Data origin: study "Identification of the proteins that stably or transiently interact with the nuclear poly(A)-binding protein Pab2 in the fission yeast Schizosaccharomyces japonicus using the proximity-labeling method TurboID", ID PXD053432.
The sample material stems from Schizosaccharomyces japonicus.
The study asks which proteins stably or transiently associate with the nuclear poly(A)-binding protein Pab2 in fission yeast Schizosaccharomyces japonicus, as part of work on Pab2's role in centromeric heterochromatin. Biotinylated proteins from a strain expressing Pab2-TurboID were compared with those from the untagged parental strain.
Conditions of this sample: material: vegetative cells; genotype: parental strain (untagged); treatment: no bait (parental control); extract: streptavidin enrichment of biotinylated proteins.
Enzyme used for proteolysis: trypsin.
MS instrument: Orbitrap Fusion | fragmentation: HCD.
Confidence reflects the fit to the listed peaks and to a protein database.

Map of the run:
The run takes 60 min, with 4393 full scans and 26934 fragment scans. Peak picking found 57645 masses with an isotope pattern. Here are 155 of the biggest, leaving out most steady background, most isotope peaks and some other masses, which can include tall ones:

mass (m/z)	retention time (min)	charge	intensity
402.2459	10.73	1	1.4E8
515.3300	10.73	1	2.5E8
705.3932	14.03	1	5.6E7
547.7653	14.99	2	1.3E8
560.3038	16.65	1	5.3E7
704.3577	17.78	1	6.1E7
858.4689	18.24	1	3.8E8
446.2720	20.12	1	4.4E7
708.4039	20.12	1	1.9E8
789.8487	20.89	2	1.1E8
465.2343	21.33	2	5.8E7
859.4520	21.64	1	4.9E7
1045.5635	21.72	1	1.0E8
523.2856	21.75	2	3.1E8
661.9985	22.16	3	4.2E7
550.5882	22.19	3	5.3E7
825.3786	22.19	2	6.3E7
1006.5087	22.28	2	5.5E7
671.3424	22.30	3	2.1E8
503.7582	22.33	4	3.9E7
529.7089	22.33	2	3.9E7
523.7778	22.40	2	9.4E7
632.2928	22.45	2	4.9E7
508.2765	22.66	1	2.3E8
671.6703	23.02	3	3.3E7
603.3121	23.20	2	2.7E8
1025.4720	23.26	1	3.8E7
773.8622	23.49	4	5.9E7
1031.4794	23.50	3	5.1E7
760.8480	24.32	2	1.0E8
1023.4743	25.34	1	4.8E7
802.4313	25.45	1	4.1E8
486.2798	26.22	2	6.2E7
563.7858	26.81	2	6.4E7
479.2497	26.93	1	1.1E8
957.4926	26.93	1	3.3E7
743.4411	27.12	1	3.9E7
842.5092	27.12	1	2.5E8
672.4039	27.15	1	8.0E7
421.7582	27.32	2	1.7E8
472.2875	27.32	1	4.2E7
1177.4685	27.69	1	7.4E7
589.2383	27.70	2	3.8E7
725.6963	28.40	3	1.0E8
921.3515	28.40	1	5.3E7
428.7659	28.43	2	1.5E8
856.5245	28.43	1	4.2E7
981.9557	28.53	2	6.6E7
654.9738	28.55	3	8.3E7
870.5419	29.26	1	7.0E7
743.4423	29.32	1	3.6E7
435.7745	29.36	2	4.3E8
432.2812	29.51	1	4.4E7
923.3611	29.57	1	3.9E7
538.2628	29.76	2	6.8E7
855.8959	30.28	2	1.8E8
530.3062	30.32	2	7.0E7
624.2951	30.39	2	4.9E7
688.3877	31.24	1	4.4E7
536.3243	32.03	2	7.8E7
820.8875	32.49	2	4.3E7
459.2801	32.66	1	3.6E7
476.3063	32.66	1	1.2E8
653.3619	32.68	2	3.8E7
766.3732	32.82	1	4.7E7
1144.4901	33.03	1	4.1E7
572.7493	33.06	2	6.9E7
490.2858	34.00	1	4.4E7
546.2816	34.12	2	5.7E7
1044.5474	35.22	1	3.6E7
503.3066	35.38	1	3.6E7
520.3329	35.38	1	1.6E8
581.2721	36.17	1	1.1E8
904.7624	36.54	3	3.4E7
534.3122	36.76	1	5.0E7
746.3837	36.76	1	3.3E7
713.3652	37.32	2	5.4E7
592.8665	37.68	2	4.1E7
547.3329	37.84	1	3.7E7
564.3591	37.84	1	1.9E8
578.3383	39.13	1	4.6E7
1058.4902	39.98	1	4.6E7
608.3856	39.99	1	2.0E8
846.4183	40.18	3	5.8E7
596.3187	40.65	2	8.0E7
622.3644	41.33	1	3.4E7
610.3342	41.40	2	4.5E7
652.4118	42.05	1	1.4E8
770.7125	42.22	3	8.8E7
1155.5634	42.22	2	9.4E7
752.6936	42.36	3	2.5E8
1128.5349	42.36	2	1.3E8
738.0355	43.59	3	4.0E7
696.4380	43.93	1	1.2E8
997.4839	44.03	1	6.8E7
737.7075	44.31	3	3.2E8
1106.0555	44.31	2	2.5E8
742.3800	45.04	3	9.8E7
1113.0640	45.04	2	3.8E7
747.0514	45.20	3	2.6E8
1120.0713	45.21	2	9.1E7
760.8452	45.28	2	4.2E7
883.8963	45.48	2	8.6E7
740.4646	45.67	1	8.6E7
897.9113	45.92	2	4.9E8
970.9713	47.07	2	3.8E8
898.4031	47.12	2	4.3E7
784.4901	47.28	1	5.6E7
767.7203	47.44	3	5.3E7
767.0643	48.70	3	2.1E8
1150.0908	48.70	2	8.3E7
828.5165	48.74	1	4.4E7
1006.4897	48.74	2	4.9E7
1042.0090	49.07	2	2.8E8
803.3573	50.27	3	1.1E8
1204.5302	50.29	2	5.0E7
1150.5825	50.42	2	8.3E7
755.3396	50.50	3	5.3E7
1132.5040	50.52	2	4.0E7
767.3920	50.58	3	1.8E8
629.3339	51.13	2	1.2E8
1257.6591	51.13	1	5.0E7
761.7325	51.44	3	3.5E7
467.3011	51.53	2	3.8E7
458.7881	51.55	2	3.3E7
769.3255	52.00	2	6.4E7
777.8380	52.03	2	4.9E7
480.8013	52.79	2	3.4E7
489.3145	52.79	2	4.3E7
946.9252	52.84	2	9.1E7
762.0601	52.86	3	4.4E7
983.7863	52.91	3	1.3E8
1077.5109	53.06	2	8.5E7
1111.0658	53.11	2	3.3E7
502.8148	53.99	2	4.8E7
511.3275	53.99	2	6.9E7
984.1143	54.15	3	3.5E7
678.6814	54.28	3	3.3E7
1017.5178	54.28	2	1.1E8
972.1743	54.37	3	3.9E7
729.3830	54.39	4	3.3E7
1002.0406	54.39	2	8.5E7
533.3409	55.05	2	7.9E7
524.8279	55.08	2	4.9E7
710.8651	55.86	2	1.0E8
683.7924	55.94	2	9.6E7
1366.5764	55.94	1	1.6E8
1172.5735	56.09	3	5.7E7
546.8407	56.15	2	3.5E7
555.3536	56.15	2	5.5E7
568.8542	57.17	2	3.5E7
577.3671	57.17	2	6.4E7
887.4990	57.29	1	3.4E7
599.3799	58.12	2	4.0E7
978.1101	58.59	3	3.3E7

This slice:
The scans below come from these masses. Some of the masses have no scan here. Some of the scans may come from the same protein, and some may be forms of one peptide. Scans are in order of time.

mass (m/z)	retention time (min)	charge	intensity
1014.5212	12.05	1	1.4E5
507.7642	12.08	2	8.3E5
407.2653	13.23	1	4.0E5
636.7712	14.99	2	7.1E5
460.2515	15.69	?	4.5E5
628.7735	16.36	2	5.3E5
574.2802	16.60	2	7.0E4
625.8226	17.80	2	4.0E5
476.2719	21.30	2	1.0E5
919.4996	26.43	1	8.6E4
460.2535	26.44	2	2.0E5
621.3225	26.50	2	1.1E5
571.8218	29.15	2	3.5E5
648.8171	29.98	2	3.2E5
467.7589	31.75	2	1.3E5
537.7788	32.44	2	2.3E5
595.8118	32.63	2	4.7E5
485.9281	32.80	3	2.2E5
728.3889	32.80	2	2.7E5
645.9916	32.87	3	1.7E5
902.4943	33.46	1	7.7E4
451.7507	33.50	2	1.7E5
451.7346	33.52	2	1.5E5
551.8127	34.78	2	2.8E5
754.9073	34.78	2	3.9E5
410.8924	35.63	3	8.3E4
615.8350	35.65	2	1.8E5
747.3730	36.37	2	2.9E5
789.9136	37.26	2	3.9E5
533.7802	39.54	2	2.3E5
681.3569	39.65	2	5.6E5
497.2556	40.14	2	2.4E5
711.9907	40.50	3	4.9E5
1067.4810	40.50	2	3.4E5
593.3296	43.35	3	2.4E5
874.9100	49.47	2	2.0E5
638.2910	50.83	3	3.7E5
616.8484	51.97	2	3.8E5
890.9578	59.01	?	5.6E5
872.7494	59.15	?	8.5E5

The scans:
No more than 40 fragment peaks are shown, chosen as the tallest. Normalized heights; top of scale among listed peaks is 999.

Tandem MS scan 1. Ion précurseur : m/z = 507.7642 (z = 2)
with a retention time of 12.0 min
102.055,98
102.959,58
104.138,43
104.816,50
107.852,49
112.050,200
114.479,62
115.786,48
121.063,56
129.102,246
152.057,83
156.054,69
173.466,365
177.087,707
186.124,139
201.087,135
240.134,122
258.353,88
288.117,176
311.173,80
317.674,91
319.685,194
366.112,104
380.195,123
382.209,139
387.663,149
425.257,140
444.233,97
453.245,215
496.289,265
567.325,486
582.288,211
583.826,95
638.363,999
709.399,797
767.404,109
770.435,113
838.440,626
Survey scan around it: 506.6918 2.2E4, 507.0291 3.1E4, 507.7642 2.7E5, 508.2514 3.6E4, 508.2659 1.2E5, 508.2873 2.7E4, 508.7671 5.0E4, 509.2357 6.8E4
Candidate: AGKPAAAAAESA
Chance of being right: 0.99
Source protein: Ribosomal protein L37 (rpl37b, B6K006)
Annotated peaks: y2 = 177.087, b5 = 425.257, b6 = 496.289, b7 = 567.325, b8 = 638.363, b8^2 = 319.685, b9 = 709.399, b10 = 838.440, y3-H2O = 288.117, b3-NH3 = 240.134, b8-NH3^2 = 311.173, internal GK = 186.124, internal AE = 201.087, internal PAAAA = 382.209, internal PAAAAA = 453.245, immonium E = 102.055

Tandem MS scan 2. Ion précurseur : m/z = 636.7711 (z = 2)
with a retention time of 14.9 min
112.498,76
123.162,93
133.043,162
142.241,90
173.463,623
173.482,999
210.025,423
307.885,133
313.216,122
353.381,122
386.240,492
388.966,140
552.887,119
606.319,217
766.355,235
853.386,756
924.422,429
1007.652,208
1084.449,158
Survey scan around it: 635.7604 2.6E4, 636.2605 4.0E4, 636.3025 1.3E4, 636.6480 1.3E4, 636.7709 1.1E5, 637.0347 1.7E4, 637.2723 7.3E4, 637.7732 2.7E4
Candidate: STC(cam)ASC(cam)GYPAAK
Chance of being right: 0.99
Source protein: Ribosomal protein L37 (rpl37b, B6K006)
Annotated peaks: y4 = 386.240, y6 = 606.319, y7 = 766.355, y8 = 853.386, y9 = 924.422, y10 = 1084.449, immonium C(cam) = 133.043

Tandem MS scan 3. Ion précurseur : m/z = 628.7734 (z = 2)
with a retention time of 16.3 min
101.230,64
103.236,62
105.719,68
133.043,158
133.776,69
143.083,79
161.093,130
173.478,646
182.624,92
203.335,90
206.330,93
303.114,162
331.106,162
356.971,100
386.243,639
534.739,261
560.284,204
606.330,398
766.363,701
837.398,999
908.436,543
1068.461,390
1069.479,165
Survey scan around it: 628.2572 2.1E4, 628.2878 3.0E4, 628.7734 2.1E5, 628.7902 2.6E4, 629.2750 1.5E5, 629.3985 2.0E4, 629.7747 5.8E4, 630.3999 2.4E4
Candidate: STC(cam)AAC(cam)GYPAAK
Chance of being right: 0.99
Source protein: a variant or close relative of Ribosomal protein L37 (rpl37b, B6K006)
Annotated peaks: y4 = 386.243, y6 = 606.330, y7 = 766.363, y8 = 837.398, y9 = 908.436, y10 = 1068.461, y10^2 = 534.739, b3-H2O = 331.106, a2 = 161.093, internal AA = 143.083, internal C(cam)AA = 303.114, immonium C(cam) = 133.043

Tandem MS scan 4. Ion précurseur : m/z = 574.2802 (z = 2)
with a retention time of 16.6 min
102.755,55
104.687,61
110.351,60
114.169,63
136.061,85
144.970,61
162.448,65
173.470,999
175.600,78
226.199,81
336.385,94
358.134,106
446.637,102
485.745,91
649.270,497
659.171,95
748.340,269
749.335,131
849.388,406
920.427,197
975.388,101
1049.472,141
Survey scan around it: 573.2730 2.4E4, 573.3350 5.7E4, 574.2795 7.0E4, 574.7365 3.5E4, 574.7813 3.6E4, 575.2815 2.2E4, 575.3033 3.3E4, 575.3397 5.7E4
Candidate: VGAATVANC(cam)ER
Chance of being right: 0.90
Source protein: Pescadillo homolog (ppp1, B6JWV7)
Annotated peaks: y5 = 649.270, y6 = 748.340, y7 = 849.388, y8 = 920.427

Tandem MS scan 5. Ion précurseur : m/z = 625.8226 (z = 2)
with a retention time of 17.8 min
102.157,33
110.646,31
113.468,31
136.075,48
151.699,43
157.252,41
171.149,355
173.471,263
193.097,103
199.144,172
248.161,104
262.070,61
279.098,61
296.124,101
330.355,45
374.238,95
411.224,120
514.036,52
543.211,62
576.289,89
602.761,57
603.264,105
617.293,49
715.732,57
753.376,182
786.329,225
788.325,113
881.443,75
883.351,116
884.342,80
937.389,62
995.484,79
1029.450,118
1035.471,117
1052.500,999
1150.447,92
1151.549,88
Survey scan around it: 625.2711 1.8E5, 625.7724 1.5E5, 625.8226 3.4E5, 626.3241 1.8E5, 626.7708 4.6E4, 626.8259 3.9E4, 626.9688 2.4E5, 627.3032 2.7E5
Candidate: VVGNQNEVYTK
Chance of being right: 0.99
Source protein: Fatty acid synthase subunit beta (fas1, B6K5Y1)
Annotated peaks: y2 = 248.161, y3 = 411.224, y6 = 753.376, y7 = 881.443, y8 = 995.484, y9 = 1052.500, y10^2 = 576.289, b2 = 199.144, y9-NH3 = 1035.471, a2 = 171.149, immonium Y = 136.075

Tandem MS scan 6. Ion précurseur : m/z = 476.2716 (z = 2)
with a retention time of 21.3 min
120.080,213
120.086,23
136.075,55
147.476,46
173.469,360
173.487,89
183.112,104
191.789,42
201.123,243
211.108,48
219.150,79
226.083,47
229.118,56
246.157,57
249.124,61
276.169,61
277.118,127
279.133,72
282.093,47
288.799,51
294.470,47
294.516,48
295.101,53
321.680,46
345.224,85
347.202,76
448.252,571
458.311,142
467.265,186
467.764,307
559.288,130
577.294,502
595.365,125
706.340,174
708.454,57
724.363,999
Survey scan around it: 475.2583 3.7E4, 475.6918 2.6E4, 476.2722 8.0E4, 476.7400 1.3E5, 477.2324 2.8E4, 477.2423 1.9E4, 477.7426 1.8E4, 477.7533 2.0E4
Candidate: QDIHLVAR
Chance of being right: 0.99
Source protein: Fatty acid synthase subunit beta (fas1, B6K5Y1)
Annotated peaks: y2 = 246.157, y3 = 345.224, y4 = 458.311, y5 = 595.365, y6 = 708.454, b2-H2O = 226.083, precursor-H2O^2 = 467.265, precursor-NH3^2 = 467.764

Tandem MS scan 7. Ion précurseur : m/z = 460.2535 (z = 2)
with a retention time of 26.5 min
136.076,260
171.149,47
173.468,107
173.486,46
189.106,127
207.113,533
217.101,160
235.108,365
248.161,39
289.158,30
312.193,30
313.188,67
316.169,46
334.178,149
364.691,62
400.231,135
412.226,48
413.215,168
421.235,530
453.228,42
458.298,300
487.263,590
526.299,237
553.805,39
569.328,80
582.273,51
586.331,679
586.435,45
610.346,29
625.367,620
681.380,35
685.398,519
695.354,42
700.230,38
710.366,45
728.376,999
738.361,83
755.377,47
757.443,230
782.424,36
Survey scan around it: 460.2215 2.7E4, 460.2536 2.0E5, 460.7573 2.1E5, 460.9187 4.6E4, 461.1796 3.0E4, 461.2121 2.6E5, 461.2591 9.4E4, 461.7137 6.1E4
Candidate: SFVVSGPAR
Chance of being right: 0.99
Source protein: Fatty acid synthase subunit beta (fas1, B6K5Y1)
Annotated peaks: y4 = 400.231, y5 = 487.263, y6 = 586.331, y7 = 685.398, b2 = 235.108, b3 = 334.178, b3-H2O = 316.169, a2 = 207.113

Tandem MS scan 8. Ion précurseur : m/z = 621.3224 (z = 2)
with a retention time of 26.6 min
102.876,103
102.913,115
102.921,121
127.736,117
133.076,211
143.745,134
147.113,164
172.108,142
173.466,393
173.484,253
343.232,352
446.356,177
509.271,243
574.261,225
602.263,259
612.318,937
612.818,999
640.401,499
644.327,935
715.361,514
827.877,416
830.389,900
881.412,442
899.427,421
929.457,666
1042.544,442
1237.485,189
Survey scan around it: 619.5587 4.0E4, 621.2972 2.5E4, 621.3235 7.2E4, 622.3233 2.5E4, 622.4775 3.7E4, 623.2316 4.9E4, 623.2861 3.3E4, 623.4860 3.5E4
Candidate: QAIVDAPGVEDK
Chance of being right: 0.99
Source protein: Fatty acid synthase subunit beta (fas1, B6K5Y1)
Annotated peaks: y1 = 147.113, y6 = 644.327, y7 = 715.361, y8 = 830.389, y9 = 929.457, y10 = 1042.544, b5-H2O = 509.271, a2 = 172.108, precursor-H2O^2 = 612.318, precursor-H2O^2 iso1 = 612.818

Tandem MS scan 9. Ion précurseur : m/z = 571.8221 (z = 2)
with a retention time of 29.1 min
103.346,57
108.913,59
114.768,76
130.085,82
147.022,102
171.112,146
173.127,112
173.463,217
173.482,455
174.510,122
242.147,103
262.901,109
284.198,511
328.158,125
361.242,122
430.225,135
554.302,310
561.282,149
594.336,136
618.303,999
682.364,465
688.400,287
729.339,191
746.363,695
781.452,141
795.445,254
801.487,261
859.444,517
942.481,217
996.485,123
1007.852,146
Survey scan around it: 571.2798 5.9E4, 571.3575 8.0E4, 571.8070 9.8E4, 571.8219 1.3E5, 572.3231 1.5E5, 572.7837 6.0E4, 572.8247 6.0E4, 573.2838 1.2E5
Candidate: VAILQGPM(ox)AAR
Chance of being right: 0.99
Source protein: Fatty acid synthase subunit beta (fas1, B6K5Y1)
Annotated peaks: y5 = 561.282, y6 = 618.303, y7 = 746.363, y8 = 859.444, y8^2 = 430.225, b2 = 171.112, b3 = 284.198, y6-CH4SO = 554.302, y7-CH4SO = 682.364, y7-NH3 = 729.339, y8-CH4SO = 795.445

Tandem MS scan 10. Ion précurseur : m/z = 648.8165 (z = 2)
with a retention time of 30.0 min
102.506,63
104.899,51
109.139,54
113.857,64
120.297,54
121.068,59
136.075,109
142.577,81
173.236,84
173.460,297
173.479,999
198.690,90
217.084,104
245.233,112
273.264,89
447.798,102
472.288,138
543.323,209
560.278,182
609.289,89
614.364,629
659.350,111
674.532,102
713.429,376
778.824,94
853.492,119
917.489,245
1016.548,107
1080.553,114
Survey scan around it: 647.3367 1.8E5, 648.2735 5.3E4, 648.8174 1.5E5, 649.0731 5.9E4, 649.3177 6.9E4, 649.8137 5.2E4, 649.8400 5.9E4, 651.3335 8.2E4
Candidate: SEYGM(ox)VAASPLR
Chance of being right: 0.99
Source protein: Fatty acid synthase subunit beta (fas1, B6K5Y1)
Annotated peaks: y4 = 472.288, y5 = 543.323, y6 = 614.364, y7 = 713.429, y9 = 917.489, y10 = 1080.553, b2 = 217.084, y9-CH4SO = 853.492, y10-CH4SO = 1016.548, immonium Y = 136.075

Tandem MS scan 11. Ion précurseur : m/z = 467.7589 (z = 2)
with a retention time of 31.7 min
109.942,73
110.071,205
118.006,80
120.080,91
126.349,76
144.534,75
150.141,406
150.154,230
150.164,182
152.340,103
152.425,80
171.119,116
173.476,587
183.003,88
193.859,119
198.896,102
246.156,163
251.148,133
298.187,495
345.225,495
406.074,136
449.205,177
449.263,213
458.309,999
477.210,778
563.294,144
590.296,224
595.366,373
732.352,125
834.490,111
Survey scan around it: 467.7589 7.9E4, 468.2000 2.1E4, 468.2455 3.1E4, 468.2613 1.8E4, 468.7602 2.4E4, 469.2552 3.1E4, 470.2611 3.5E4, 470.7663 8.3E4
Against scan 6, the neutral mass is about 17.03 Da lighter. Recurring here: scan 6's y2, y3, y4 and y5.
Candidate: (pyro)-QDIHLVAR
Chance of being right: 0.99
Source protein: Fatty acid synthase subunit beta (fas1, B6K5Y1)
Annotated peaks: y2 = 246.156, y3 = 345.225, y4 = 458.309, y5 = 595.366, y5^2 = 298.187, b4 = 477.210, b5 = 590.296, internal IH = 251.148, immonium H = 110.071

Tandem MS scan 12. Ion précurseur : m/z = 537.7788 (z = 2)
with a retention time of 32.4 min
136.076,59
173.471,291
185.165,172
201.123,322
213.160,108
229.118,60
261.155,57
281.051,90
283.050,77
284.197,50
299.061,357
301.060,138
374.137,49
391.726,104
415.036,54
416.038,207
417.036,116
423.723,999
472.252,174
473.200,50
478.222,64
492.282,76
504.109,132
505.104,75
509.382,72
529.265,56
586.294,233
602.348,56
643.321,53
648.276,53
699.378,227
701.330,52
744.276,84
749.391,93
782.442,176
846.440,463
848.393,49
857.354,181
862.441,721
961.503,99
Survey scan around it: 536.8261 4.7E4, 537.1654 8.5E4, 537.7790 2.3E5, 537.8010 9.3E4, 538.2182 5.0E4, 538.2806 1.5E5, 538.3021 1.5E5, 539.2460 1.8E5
Candidate: DLPM(ox)EVLNK
Chance of being right: 0.98
Source protein: Fatty acid synthase subunit beta (fas1, B6K5Y1)
Annotated peaks: y2 = 261.155, y5 = 602.348, y6 = 749.391, y7 = 846.440, y7^2 = 423.723, b2 = 229.118, b4 = 473.200, b6 = 701.330, y7-CH4SO = 782.442, y7-CH4SO^2 = 391.726, a2 = 201.123, precursor-NH3^2 = 529.265, internal PM(ox)E = 374.137
Probably co-isolated: IVYLNPEAR (2+, m/z 537.80): b2 = 213.160, y4 = 472.252, y5 = 586.294, y6 = 699.378, y7 = 862.441, y8 = 961.503

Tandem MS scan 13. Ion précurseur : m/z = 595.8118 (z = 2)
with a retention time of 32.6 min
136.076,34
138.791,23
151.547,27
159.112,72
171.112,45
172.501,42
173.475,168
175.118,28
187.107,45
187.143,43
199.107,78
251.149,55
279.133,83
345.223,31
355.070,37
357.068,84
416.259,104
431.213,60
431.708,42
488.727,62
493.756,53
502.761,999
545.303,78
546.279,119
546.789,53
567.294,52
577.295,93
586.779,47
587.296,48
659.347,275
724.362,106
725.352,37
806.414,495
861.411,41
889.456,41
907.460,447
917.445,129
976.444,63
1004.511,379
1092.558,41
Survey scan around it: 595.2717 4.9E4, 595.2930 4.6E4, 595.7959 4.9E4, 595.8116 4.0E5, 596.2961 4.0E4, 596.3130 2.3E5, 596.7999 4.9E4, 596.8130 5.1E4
Candidate: VSPTFNEAGLR
Chance of being right: 0.99
Source protein: Fatty acid synthase subunit beta (fas1, B6K5Y1)
Annotated peaks: y1 = 175.118, y3 = 345.223, y4 = 416.259, y5 = 545.303, y6 = 659.347, y7 = 806.414, y8 = 907.460, y9 = 1004.511, y9^2 = 502.761, y10^2 = 546.279, b2 = 187.107, y8-H2O = 889.456, y9-H2O^2 = 493.756, a2 = 159.112, precursor-NH3^2 = 587.296, internal GL = 171.112, internal PT = 199.107

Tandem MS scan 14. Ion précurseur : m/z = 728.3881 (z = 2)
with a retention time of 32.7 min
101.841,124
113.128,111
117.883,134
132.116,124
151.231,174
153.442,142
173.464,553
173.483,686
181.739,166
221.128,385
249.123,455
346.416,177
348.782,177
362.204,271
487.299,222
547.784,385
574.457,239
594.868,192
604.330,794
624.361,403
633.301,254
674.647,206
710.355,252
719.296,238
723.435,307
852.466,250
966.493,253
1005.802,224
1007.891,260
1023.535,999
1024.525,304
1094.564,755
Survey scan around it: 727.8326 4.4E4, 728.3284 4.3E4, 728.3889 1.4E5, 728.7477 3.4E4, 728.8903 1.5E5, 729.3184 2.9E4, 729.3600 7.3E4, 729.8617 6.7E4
Candidate: TFLAGNEVHAVAAR
Chance of being right: 0.99
Source protein: Fatty acid synthase subunit beta (fas1, B6K5Y1)
Annotated peaks: y5 = 487.299, y6 = 624.361, y7 = 723.435, y8 = 852.466, y9 = 966.493, y10 = 1023.535, y11 = 1094.564, y11^2 = 547.784, y12^2 = 604.330, b2 = 249.123, b3 = 362.204, a2 = 221.128

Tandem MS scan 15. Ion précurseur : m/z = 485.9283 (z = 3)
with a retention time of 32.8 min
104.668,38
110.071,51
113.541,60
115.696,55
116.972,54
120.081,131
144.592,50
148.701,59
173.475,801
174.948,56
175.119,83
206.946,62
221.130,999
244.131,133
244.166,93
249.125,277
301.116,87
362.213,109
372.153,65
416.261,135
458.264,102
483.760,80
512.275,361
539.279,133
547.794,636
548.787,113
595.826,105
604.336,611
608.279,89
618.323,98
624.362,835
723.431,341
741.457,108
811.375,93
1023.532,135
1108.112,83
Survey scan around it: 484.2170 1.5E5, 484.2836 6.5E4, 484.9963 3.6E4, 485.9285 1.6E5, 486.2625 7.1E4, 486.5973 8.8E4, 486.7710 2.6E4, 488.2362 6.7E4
Same neutral mass as scan 14, in a different charge state and at about the same time. Shared peaks include scan 14's b2, b3, y6, y7, y10, y11^2 and y12^2.
Candidate: TFLAGNEVHAVAAR
Chance of being right: 0.99
Source protein: Fatty acid synthase subunit beta (fas1, B6K5Y1)
Annotated peaks: y1 = 175.119, y4 = 416.261, y6 = 624.362, y7 = 723.431, y9^2 = 483.760, y10 = 1023.532, y10^2 = 512.275, y11^2 = 547.794, y12^2 = 604.336, b2 = 249.125, b3 = 362.213, y11-NH3^2 = 539.279, y12-NH3^2 = 595.826, a2 = 221.130, internal GNE = 301.116, internal AGNE = 372.153, immonium H = 110.071, immonium F = 120.081

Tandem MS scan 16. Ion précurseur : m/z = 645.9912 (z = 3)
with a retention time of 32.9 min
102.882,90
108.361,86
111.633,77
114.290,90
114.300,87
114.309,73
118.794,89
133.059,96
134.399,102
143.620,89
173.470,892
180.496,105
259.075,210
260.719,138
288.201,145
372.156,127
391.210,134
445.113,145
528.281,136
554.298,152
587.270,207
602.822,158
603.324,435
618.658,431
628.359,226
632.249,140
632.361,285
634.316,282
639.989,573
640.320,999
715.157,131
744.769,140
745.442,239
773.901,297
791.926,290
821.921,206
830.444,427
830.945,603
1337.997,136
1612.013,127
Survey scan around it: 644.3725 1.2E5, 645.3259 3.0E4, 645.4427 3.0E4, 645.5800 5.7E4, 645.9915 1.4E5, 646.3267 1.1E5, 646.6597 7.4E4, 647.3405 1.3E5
Candidate: EM(ox)LDNIHNAHIAALTEK
Chance of being right: 0.90
Source protein: Fatty acid synthase subunit beta (fas1, B6K5Y1)
Annotated peaks: y6 = 632.361, y7 = 745.442, y11^2 = 602.822, y14^2 = 773.901, y15^2 = 830.444, y15-NH3^2 = 821.921, b2-H2O = 259.075, b3-H2O = 372.156, precursor-H2O^3 = 639.989, precursor-NH3^3 = 640.320, y15^2 iso1 = 830.945

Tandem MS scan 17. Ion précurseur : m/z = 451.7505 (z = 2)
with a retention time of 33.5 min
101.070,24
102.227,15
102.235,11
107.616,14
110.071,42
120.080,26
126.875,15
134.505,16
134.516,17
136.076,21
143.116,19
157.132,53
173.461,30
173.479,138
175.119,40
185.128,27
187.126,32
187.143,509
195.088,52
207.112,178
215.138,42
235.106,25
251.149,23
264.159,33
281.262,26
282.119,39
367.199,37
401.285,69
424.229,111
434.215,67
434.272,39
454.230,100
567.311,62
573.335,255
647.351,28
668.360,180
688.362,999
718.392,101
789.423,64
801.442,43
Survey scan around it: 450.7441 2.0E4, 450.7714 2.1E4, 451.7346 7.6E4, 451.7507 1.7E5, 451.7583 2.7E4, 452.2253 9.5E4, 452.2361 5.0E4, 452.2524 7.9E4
Candidate: TIDGDLLR
Chance of being right: 0.98
Source protein: Fatty acid synthase subunit beta (fas1, B6K5Y1)
Annotated peaks: y1 = 175.119, y3 = 401.285, y5 = 573.335, y6 = 688.362, y7 = 801.442, b2 = 215.138, a2 = 187.143

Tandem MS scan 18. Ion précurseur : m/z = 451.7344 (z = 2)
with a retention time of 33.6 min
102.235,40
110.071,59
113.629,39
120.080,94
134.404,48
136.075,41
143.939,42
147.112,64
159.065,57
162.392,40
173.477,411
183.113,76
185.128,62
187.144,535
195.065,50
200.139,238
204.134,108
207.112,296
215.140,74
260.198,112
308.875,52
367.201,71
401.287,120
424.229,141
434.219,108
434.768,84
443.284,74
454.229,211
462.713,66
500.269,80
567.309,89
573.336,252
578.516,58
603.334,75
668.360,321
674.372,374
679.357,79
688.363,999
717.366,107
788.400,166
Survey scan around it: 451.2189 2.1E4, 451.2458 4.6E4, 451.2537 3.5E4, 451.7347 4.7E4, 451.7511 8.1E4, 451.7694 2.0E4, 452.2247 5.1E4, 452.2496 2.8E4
Candidate: SFTLSYGK
Chance of being right: 0.95
Source protein: Fatty acid synthase subunit beta (fas1, B6K5Y1)
Annotated peaks: y1 = 147.112, y2 = 204.134, y3 = 367.201, y4 = 454.229, y5 = 567.309, y6 = 668.360, a2 = 207.112, immonium F = 120.080, immonium Y = 136.075

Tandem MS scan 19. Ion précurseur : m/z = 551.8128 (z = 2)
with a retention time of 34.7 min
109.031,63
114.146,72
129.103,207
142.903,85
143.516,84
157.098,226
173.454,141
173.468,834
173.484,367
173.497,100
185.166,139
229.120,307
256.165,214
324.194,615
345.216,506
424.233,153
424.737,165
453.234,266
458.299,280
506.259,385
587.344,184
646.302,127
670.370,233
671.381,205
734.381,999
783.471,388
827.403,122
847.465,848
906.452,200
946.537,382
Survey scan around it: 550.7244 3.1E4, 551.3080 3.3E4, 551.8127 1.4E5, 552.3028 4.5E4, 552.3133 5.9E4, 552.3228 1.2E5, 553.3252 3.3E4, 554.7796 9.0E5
Candidate: GVVLM(ox)ELPTK
Chance of being right: 0.99
Source protein: Fatty acid synthase subunit beta (fas1, B6K5Y1)
Annotated peaks: y3 = 345.216, y4 = 458.299, y5 = 587.344, y6 = 734.381, y7 = 847.465, y7^2 = 424.233, y8 = 946.537, b2 = 157.098, b3 = 256.165, y7-CH4SO = 783.471, a2 = 129.103, y7^2 iso1 = 424.737

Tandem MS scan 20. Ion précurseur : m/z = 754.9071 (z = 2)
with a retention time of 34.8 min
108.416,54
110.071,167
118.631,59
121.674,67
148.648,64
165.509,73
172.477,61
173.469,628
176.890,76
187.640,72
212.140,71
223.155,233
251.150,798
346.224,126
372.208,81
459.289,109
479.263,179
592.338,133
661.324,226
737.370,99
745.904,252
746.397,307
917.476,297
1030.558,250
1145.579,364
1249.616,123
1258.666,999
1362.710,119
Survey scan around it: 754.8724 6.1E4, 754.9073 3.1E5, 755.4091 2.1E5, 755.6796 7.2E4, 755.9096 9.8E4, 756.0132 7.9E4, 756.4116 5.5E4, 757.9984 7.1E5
Candidate: HLLDLSQNEQAIK
Chance of being right: 0.99
Source protein: Fatty acid synthase subunit beta (fas1, B6K5Y1)
Annotated peaks: y4 = 459.289, y8 = 917.476, y9 = 1030.558, y10 = 1145.579, y11 = 1258.666, b2 = 251.150, b4 = 479.263, b5 = 592.338, b11 = 1249.616, b12 = 1362.710, b3-H2O = 346.224, a2 = 223.155, precursor-H2O^2 = 745.904, precursor-NH3^2 = 746.397, immonium H = 110.071

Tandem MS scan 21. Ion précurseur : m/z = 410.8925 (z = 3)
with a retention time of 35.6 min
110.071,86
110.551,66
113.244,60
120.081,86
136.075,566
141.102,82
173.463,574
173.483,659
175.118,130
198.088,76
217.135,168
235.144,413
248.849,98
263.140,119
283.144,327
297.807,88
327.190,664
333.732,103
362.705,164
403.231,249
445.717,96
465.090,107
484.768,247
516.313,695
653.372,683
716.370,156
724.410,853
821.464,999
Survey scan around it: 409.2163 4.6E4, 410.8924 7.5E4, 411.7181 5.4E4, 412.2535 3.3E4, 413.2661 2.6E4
Candidate: VYFPAHIVER
Chance of being right: 0.99
Source protein: Fatty acid synthase subunit beta (fas1, B6K5Y1)
Annotated peaks: y1 = 175.118, y3 = 403.231, y4 = 516.313, y5 = 653.372, y5^2 = 327.190, y6 = 724.410, y6^2 = 362.705, y7 = 821.464, y8^2 = 484.768, b2 = 263.140, a2 = 235.144, immonium H = 110.071, immonium F = 120.081, immonium Y = 136.075

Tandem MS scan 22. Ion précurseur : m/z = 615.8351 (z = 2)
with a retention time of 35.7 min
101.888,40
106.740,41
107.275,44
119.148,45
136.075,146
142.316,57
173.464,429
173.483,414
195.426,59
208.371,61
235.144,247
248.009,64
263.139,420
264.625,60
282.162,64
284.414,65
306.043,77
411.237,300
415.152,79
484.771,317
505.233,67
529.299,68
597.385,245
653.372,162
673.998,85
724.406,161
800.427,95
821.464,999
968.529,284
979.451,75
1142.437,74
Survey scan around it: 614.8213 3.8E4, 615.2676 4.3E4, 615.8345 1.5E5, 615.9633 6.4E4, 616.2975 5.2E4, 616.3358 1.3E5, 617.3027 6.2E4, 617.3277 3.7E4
The same neutral mass as scan 21, at another charge and at about the same time. The peaks in common include scan 21's b2, y5, y6, y7 and y8^2.
Candidate: VYFPAHIVER
Chance of being right: 0.90
Source protein: Fatty acid synthase subunit beta (fas1, B6K5Y1)
Annotated peaks: y5 = 653.372, y6 = 724.406, y7 = 821.464, y7^2 = 411.237, y8 = 968.529, y8^2 = 484.771, b2 = 263.139, a2 = 235.144, immonium Y = 136.075

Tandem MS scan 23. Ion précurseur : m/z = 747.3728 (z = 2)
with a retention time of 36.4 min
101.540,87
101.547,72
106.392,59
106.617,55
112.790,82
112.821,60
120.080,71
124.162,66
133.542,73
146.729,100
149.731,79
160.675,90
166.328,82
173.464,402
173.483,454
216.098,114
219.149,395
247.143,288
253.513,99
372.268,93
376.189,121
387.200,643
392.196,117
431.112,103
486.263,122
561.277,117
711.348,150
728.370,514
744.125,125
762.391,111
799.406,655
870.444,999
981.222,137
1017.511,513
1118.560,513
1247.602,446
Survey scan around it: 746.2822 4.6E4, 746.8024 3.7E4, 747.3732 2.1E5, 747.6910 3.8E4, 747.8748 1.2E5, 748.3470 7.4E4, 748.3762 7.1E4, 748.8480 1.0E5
Candidate: FVETFAAQNVPDR
Chance of being right: 0.99
Source protein: Fatty acid synthase subunit beta (fas1, B6K5Y1)
Annotated peaks: y3 = 387.200, y4 = 486.263, y6 = 728.370, y7 = 799.406, y8 = 870.444, y9 = 1017.511, y10 = 1118.560, y11 = 1247.602, b2 = 247.143, b3 = 376.189, y6-NH3 = 711.348, a2 = 219.149, immonium F = 120.080

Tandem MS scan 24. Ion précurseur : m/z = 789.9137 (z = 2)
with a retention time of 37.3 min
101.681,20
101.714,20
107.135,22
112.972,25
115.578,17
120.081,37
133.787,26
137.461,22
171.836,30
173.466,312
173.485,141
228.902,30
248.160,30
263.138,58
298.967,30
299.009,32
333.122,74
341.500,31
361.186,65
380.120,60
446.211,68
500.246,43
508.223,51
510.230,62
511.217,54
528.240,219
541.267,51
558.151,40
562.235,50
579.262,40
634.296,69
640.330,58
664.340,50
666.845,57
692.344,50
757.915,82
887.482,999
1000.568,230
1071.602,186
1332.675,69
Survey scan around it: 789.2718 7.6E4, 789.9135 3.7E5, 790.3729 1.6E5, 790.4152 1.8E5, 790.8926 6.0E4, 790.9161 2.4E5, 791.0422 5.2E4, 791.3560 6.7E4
Candidate: FVNM(ox)ALPNSELVTK
Chance of being right: 0.90
Source protein: Fatty acid synthase subunit beta (fas1, B6K5Y1)
Annotated peaks: y2 = 248.160, y8 = 887.482, y9 = 1000.568, y10 = 1071.602, y12 = 1332.675, y12^2 = 666.845, b3 = 361.186, b4 = 508.223, b5 = 579.262, b6 = 692.344, b5-NH3 = 562.235, precursor-CH4SO^2 = 757.915, internal NM(ox)A = 333.122, internal PNSELV = 640.330, immonium F = 120.081

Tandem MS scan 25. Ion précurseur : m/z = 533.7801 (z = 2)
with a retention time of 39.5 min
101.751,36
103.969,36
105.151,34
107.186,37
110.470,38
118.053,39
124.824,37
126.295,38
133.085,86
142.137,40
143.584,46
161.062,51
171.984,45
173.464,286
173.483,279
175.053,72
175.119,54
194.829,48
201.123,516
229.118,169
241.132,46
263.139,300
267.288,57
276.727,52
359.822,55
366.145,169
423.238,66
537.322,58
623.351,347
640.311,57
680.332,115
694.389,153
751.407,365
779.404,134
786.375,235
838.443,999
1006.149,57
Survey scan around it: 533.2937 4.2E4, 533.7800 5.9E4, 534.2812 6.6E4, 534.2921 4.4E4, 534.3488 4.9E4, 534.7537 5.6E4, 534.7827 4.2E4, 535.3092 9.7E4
Candidate: DLSGASLTFR
Chance of being right: 0.99
Source protein: Fatty acid synthase subunit beta (fas1, B6K5Y1)
Annotated peaks: y1 = 175.119, y3 = 423.238, y5 = 623.351, y6 = 694.389, y7 = 751.407, y8 = 838.443, b2 = 229.118, a2 = 201.123

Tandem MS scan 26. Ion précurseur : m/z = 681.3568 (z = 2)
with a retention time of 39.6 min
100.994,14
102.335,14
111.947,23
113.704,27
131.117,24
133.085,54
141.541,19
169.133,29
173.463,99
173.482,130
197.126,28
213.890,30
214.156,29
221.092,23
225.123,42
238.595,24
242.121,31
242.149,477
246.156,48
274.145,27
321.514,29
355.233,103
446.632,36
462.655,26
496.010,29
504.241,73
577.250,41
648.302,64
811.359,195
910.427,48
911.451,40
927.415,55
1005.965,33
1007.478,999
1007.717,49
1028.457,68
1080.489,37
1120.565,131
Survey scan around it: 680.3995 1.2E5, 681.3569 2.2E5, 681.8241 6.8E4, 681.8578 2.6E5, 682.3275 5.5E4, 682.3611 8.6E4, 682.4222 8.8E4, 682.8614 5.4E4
Candidate: LQIPVYATDDAR
Chance of being right: 0.99
Source protein: Fatty acid synthase subunit beta (fas1, B6K5Y1)
Annotated peaks: y2 = 246.156, y5 = 577.250, y6 = 648.302, y7 = 811.359, y8 = 910.427, y9 = 1007.478, y9^2 = 504.241, y10 = 1120.565, b2 = 242.149, b3 = 355.233, b2-NH3 = 225.123, a2 = 214.156, internal PV-CO = 169.133, internal PV = 197.126

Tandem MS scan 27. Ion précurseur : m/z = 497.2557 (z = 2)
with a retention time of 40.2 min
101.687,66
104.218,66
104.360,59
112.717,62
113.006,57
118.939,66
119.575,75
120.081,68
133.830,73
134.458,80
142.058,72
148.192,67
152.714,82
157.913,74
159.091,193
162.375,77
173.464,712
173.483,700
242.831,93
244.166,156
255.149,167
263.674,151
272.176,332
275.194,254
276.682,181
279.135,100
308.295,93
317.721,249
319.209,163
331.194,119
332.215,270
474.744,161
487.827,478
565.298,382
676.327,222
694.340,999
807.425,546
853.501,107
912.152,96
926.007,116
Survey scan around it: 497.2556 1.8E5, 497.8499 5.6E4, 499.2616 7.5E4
Candidate: WLESFSPK
Chance of being right: 0.98
Source protein: Fatty acid synthase subunit beta (fas1, B6K5Y1)
Annotated peaks: y2 = 244.166, y3 = 331.194, y5 = 565.298, y6 = 694.340, y7 = 807.425, y6-H2O = 676.327, a2 = 272.176, immonium F = 120.081, immonium W = 159.091

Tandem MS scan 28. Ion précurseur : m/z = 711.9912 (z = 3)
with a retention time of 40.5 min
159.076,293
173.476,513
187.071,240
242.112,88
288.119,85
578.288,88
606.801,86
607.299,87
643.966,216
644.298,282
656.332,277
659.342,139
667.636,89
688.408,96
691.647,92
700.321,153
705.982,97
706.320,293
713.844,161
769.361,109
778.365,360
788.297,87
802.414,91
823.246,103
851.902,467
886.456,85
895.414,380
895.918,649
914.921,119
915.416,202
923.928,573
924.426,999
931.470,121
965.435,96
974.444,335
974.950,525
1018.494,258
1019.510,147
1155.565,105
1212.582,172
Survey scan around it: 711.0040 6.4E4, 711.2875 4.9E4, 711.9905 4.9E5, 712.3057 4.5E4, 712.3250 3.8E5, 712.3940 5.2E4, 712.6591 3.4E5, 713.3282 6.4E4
Candidate: DATGSFEDVGHSEDAQDILK
Chance of being right: 0.99
Source protein: Cytochrome b5 (oca8, B6K689)
Annotated peaks: y8 = 931.470, y9 = 1018.494, y10 = 1155.565, y10^2 = 578.288, y11 = 1212.582, y11^2 = 606.801, y12^2 = 656.332, y13^2 = 713.844, y14^2 = 778.365, y15^2 = 851.902, y16^2 = 895.414, y17^2 = 923.928, y18^2 = 974.444, b2 = 187.071, b3 = 288.119, y14-H2O^2 = 769.361, y17-H2O^2 = 914.921, y17-NH3^2 = 915.416, y18-H2O^2 = 965.435, a2 = 159.076, precursor-H2O^3 = 705.982, precursor-NH3^3 = 706.320, y11^2 iso1 = 607.299, y16^2 iso1 = 895.918, y17^2 iso1 = 924.426, y18^2 iso1 = 974.950

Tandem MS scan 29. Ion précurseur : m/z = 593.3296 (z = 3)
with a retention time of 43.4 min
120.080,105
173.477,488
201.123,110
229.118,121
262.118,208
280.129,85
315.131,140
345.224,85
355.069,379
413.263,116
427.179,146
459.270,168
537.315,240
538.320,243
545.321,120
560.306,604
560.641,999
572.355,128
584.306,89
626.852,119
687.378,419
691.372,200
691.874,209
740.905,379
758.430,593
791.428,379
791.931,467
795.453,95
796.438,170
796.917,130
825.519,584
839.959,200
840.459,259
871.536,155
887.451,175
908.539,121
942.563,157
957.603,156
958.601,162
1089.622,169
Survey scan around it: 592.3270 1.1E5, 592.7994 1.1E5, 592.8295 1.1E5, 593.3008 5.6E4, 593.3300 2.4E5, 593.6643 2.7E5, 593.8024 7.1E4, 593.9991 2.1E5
Candidate: VPTVEYFGGEKPLTLK
Chance of being right: 0.90
Source protein: Fatty acid synthase subunit beta (fas1, B6K5Y1)
Annotated peaks: y9 = 942.563, y10 = 1089.622, y10^2 = 545.321, y11^2 = 626.852, y12^2 = 691.372, y13^2 = 740.905, y14^2 = 791.428, y15^2 = 839.959, y15^3 = 560.306, immonium F = 120.080, y15^3 iso1 = 560.641, y12^2 iso1 = 691.874, y14^2 iso1 = 791.931, y15^2 iso1 = 840.459

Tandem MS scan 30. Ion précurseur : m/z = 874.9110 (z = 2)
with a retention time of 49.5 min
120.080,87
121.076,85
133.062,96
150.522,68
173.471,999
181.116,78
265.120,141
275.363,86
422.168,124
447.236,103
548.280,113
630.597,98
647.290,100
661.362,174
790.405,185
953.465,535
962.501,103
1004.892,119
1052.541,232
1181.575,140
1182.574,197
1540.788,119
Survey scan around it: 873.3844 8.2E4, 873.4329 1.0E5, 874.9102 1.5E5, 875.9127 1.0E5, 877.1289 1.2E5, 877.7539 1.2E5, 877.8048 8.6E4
Candidate: EYFQEVYELTGSQR
Chance of being right: 0.99
Source protein: Fatty acid synthase subunit beta (fas1, B6K5Y1)
Annotated peaks: y4 = 447.236, y5 = 548.280, y6 = 661.362, y7 = 790.405, y8 = 953.465, y9 = 1052.541, y10 = 1181.575, b3-H2O = 422.168, a2 = 265.120, immonium F = 120.080, y10 iso1 = 1182.574

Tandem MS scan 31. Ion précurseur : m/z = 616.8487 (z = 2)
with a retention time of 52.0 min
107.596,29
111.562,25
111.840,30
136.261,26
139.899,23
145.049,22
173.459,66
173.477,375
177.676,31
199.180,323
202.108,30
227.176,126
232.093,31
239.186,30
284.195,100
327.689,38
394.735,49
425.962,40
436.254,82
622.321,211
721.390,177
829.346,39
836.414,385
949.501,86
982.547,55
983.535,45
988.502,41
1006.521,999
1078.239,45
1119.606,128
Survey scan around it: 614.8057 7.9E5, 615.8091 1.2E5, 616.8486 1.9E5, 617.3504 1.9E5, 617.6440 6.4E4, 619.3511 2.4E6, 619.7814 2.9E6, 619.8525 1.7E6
Candidate: ILGLDVGEFAAK
Chance of being right: 0.99
Source protein: Fatty acid synthase subunit beta (fas1, B6K5Y1)
Annotated peaks: y4 = 436.254, y6 = 622.321, y7 = 721.390, y8 = 836.414, y9 = 949.501, y10 = 1006.521, y11 = 1119.606, b2 = 227.176, b3 = 284.195, y10-H2O = 988.502, a2 = 199.180

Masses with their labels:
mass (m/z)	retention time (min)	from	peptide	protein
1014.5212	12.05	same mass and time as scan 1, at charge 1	AGKPAAAAAESA	rpl37b
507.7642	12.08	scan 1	AGKPAAAAAESA	rpl37b
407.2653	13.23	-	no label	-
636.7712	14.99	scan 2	STC(cam)ASC(cam)GYPAAK	rpl37b
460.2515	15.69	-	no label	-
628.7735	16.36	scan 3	STC(cam)AAC(cam)GYPAAK	a variant or close relative of rpl37b
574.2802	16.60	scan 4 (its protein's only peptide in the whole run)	VGAATVANC(cam)ER	ppp1 (rests on one peptide)
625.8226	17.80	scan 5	VVGNQNEVYTK	fas1
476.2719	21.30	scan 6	QDIHLVAR	fas1
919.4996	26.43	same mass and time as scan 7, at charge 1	SFVVSGPAR	fas1
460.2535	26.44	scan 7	SFVVSGPAR	fas1
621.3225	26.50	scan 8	QAIVDAPGVEDK	fas1
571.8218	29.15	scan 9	VAILQGPM(ox)AAR	fas1
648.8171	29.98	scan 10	SEYGM(ox)VAASPLR	fas1
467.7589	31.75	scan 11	(pyro)-QDIHLVAR	fas1
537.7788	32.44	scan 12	DLPM(ox)EVLNK	fas1
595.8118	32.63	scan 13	VSPTFNEAGLR	fas1
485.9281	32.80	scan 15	TFLAGNEVHAVAAR	fas1
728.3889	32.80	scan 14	TFLAGNEVHAVAAR	fas1
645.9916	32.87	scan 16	EM(ox)LDNIHNAHIAALTEK	fas1
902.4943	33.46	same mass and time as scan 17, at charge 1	TIDGDLLR	fas1
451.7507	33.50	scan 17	TIDGDLLR	fas1
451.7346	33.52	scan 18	SFTLSYGK	fas1
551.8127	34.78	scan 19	GVVLM(ox)ELPTK	fas1
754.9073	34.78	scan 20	HLLDLSQNEQAIK	fas1
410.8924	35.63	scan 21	VYFPAHIVER	fas1
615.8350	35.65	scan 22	VYFPAHIVER	fas1
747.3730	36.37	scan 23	FVETFAAQNVPDR	fas1
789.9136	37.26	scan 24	FVNM(ox)ALPNSELVTK	fas1
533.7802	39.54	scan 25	DLSGASLTFR	fas1
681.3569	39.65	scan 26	LQIPVYATDDAR	fas1
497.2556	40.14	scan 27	WLESFSPK	fas1
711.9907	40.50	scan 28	DATGSFEDVGHSEDAQDILK	oca8
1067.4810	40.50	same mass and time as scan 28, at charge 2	DATGSFEDVGHSEDAQDILK	oca8
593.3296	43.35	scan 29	VPTVEYFGGEKPLTLK	fas1
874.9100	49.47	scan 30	EYFQEVYELTGSQR	fas1
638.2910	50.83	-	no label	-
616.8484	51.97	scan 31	ILGLDVGEFAAK	fas1
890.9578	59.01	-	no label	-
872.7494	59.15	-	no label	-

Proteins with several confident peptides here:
- Scans 1, 2 and 3: 3 peptides of Ribosomal protein L37 (rpl37b, B6K006) or of its close relatives.
- Scans 5, 6, 7, 8, 9, 10, 11, 12, 13, 14, 15, 16, 17, 18, 19, 20, 21, 22, 23, 24, 25, 26, 27, 29, 30 and 31: 23 peptides of Fatty acid synthase subunit beta (fas1, B6K5Y1). These scans cover residues 17-24, 69-76, 106-119, 197-209, 255-266, 343-351, 376-384, 415-426, 520-527, 737-748, 820-829, 981-991, 1002-1018, 1026-1041, 1239-1249, 1278-1285, 1393-1402, 1422-1431, 1537-1549, 1557-1570, 1797-1819 and 1974-1987 of its 2001 residues.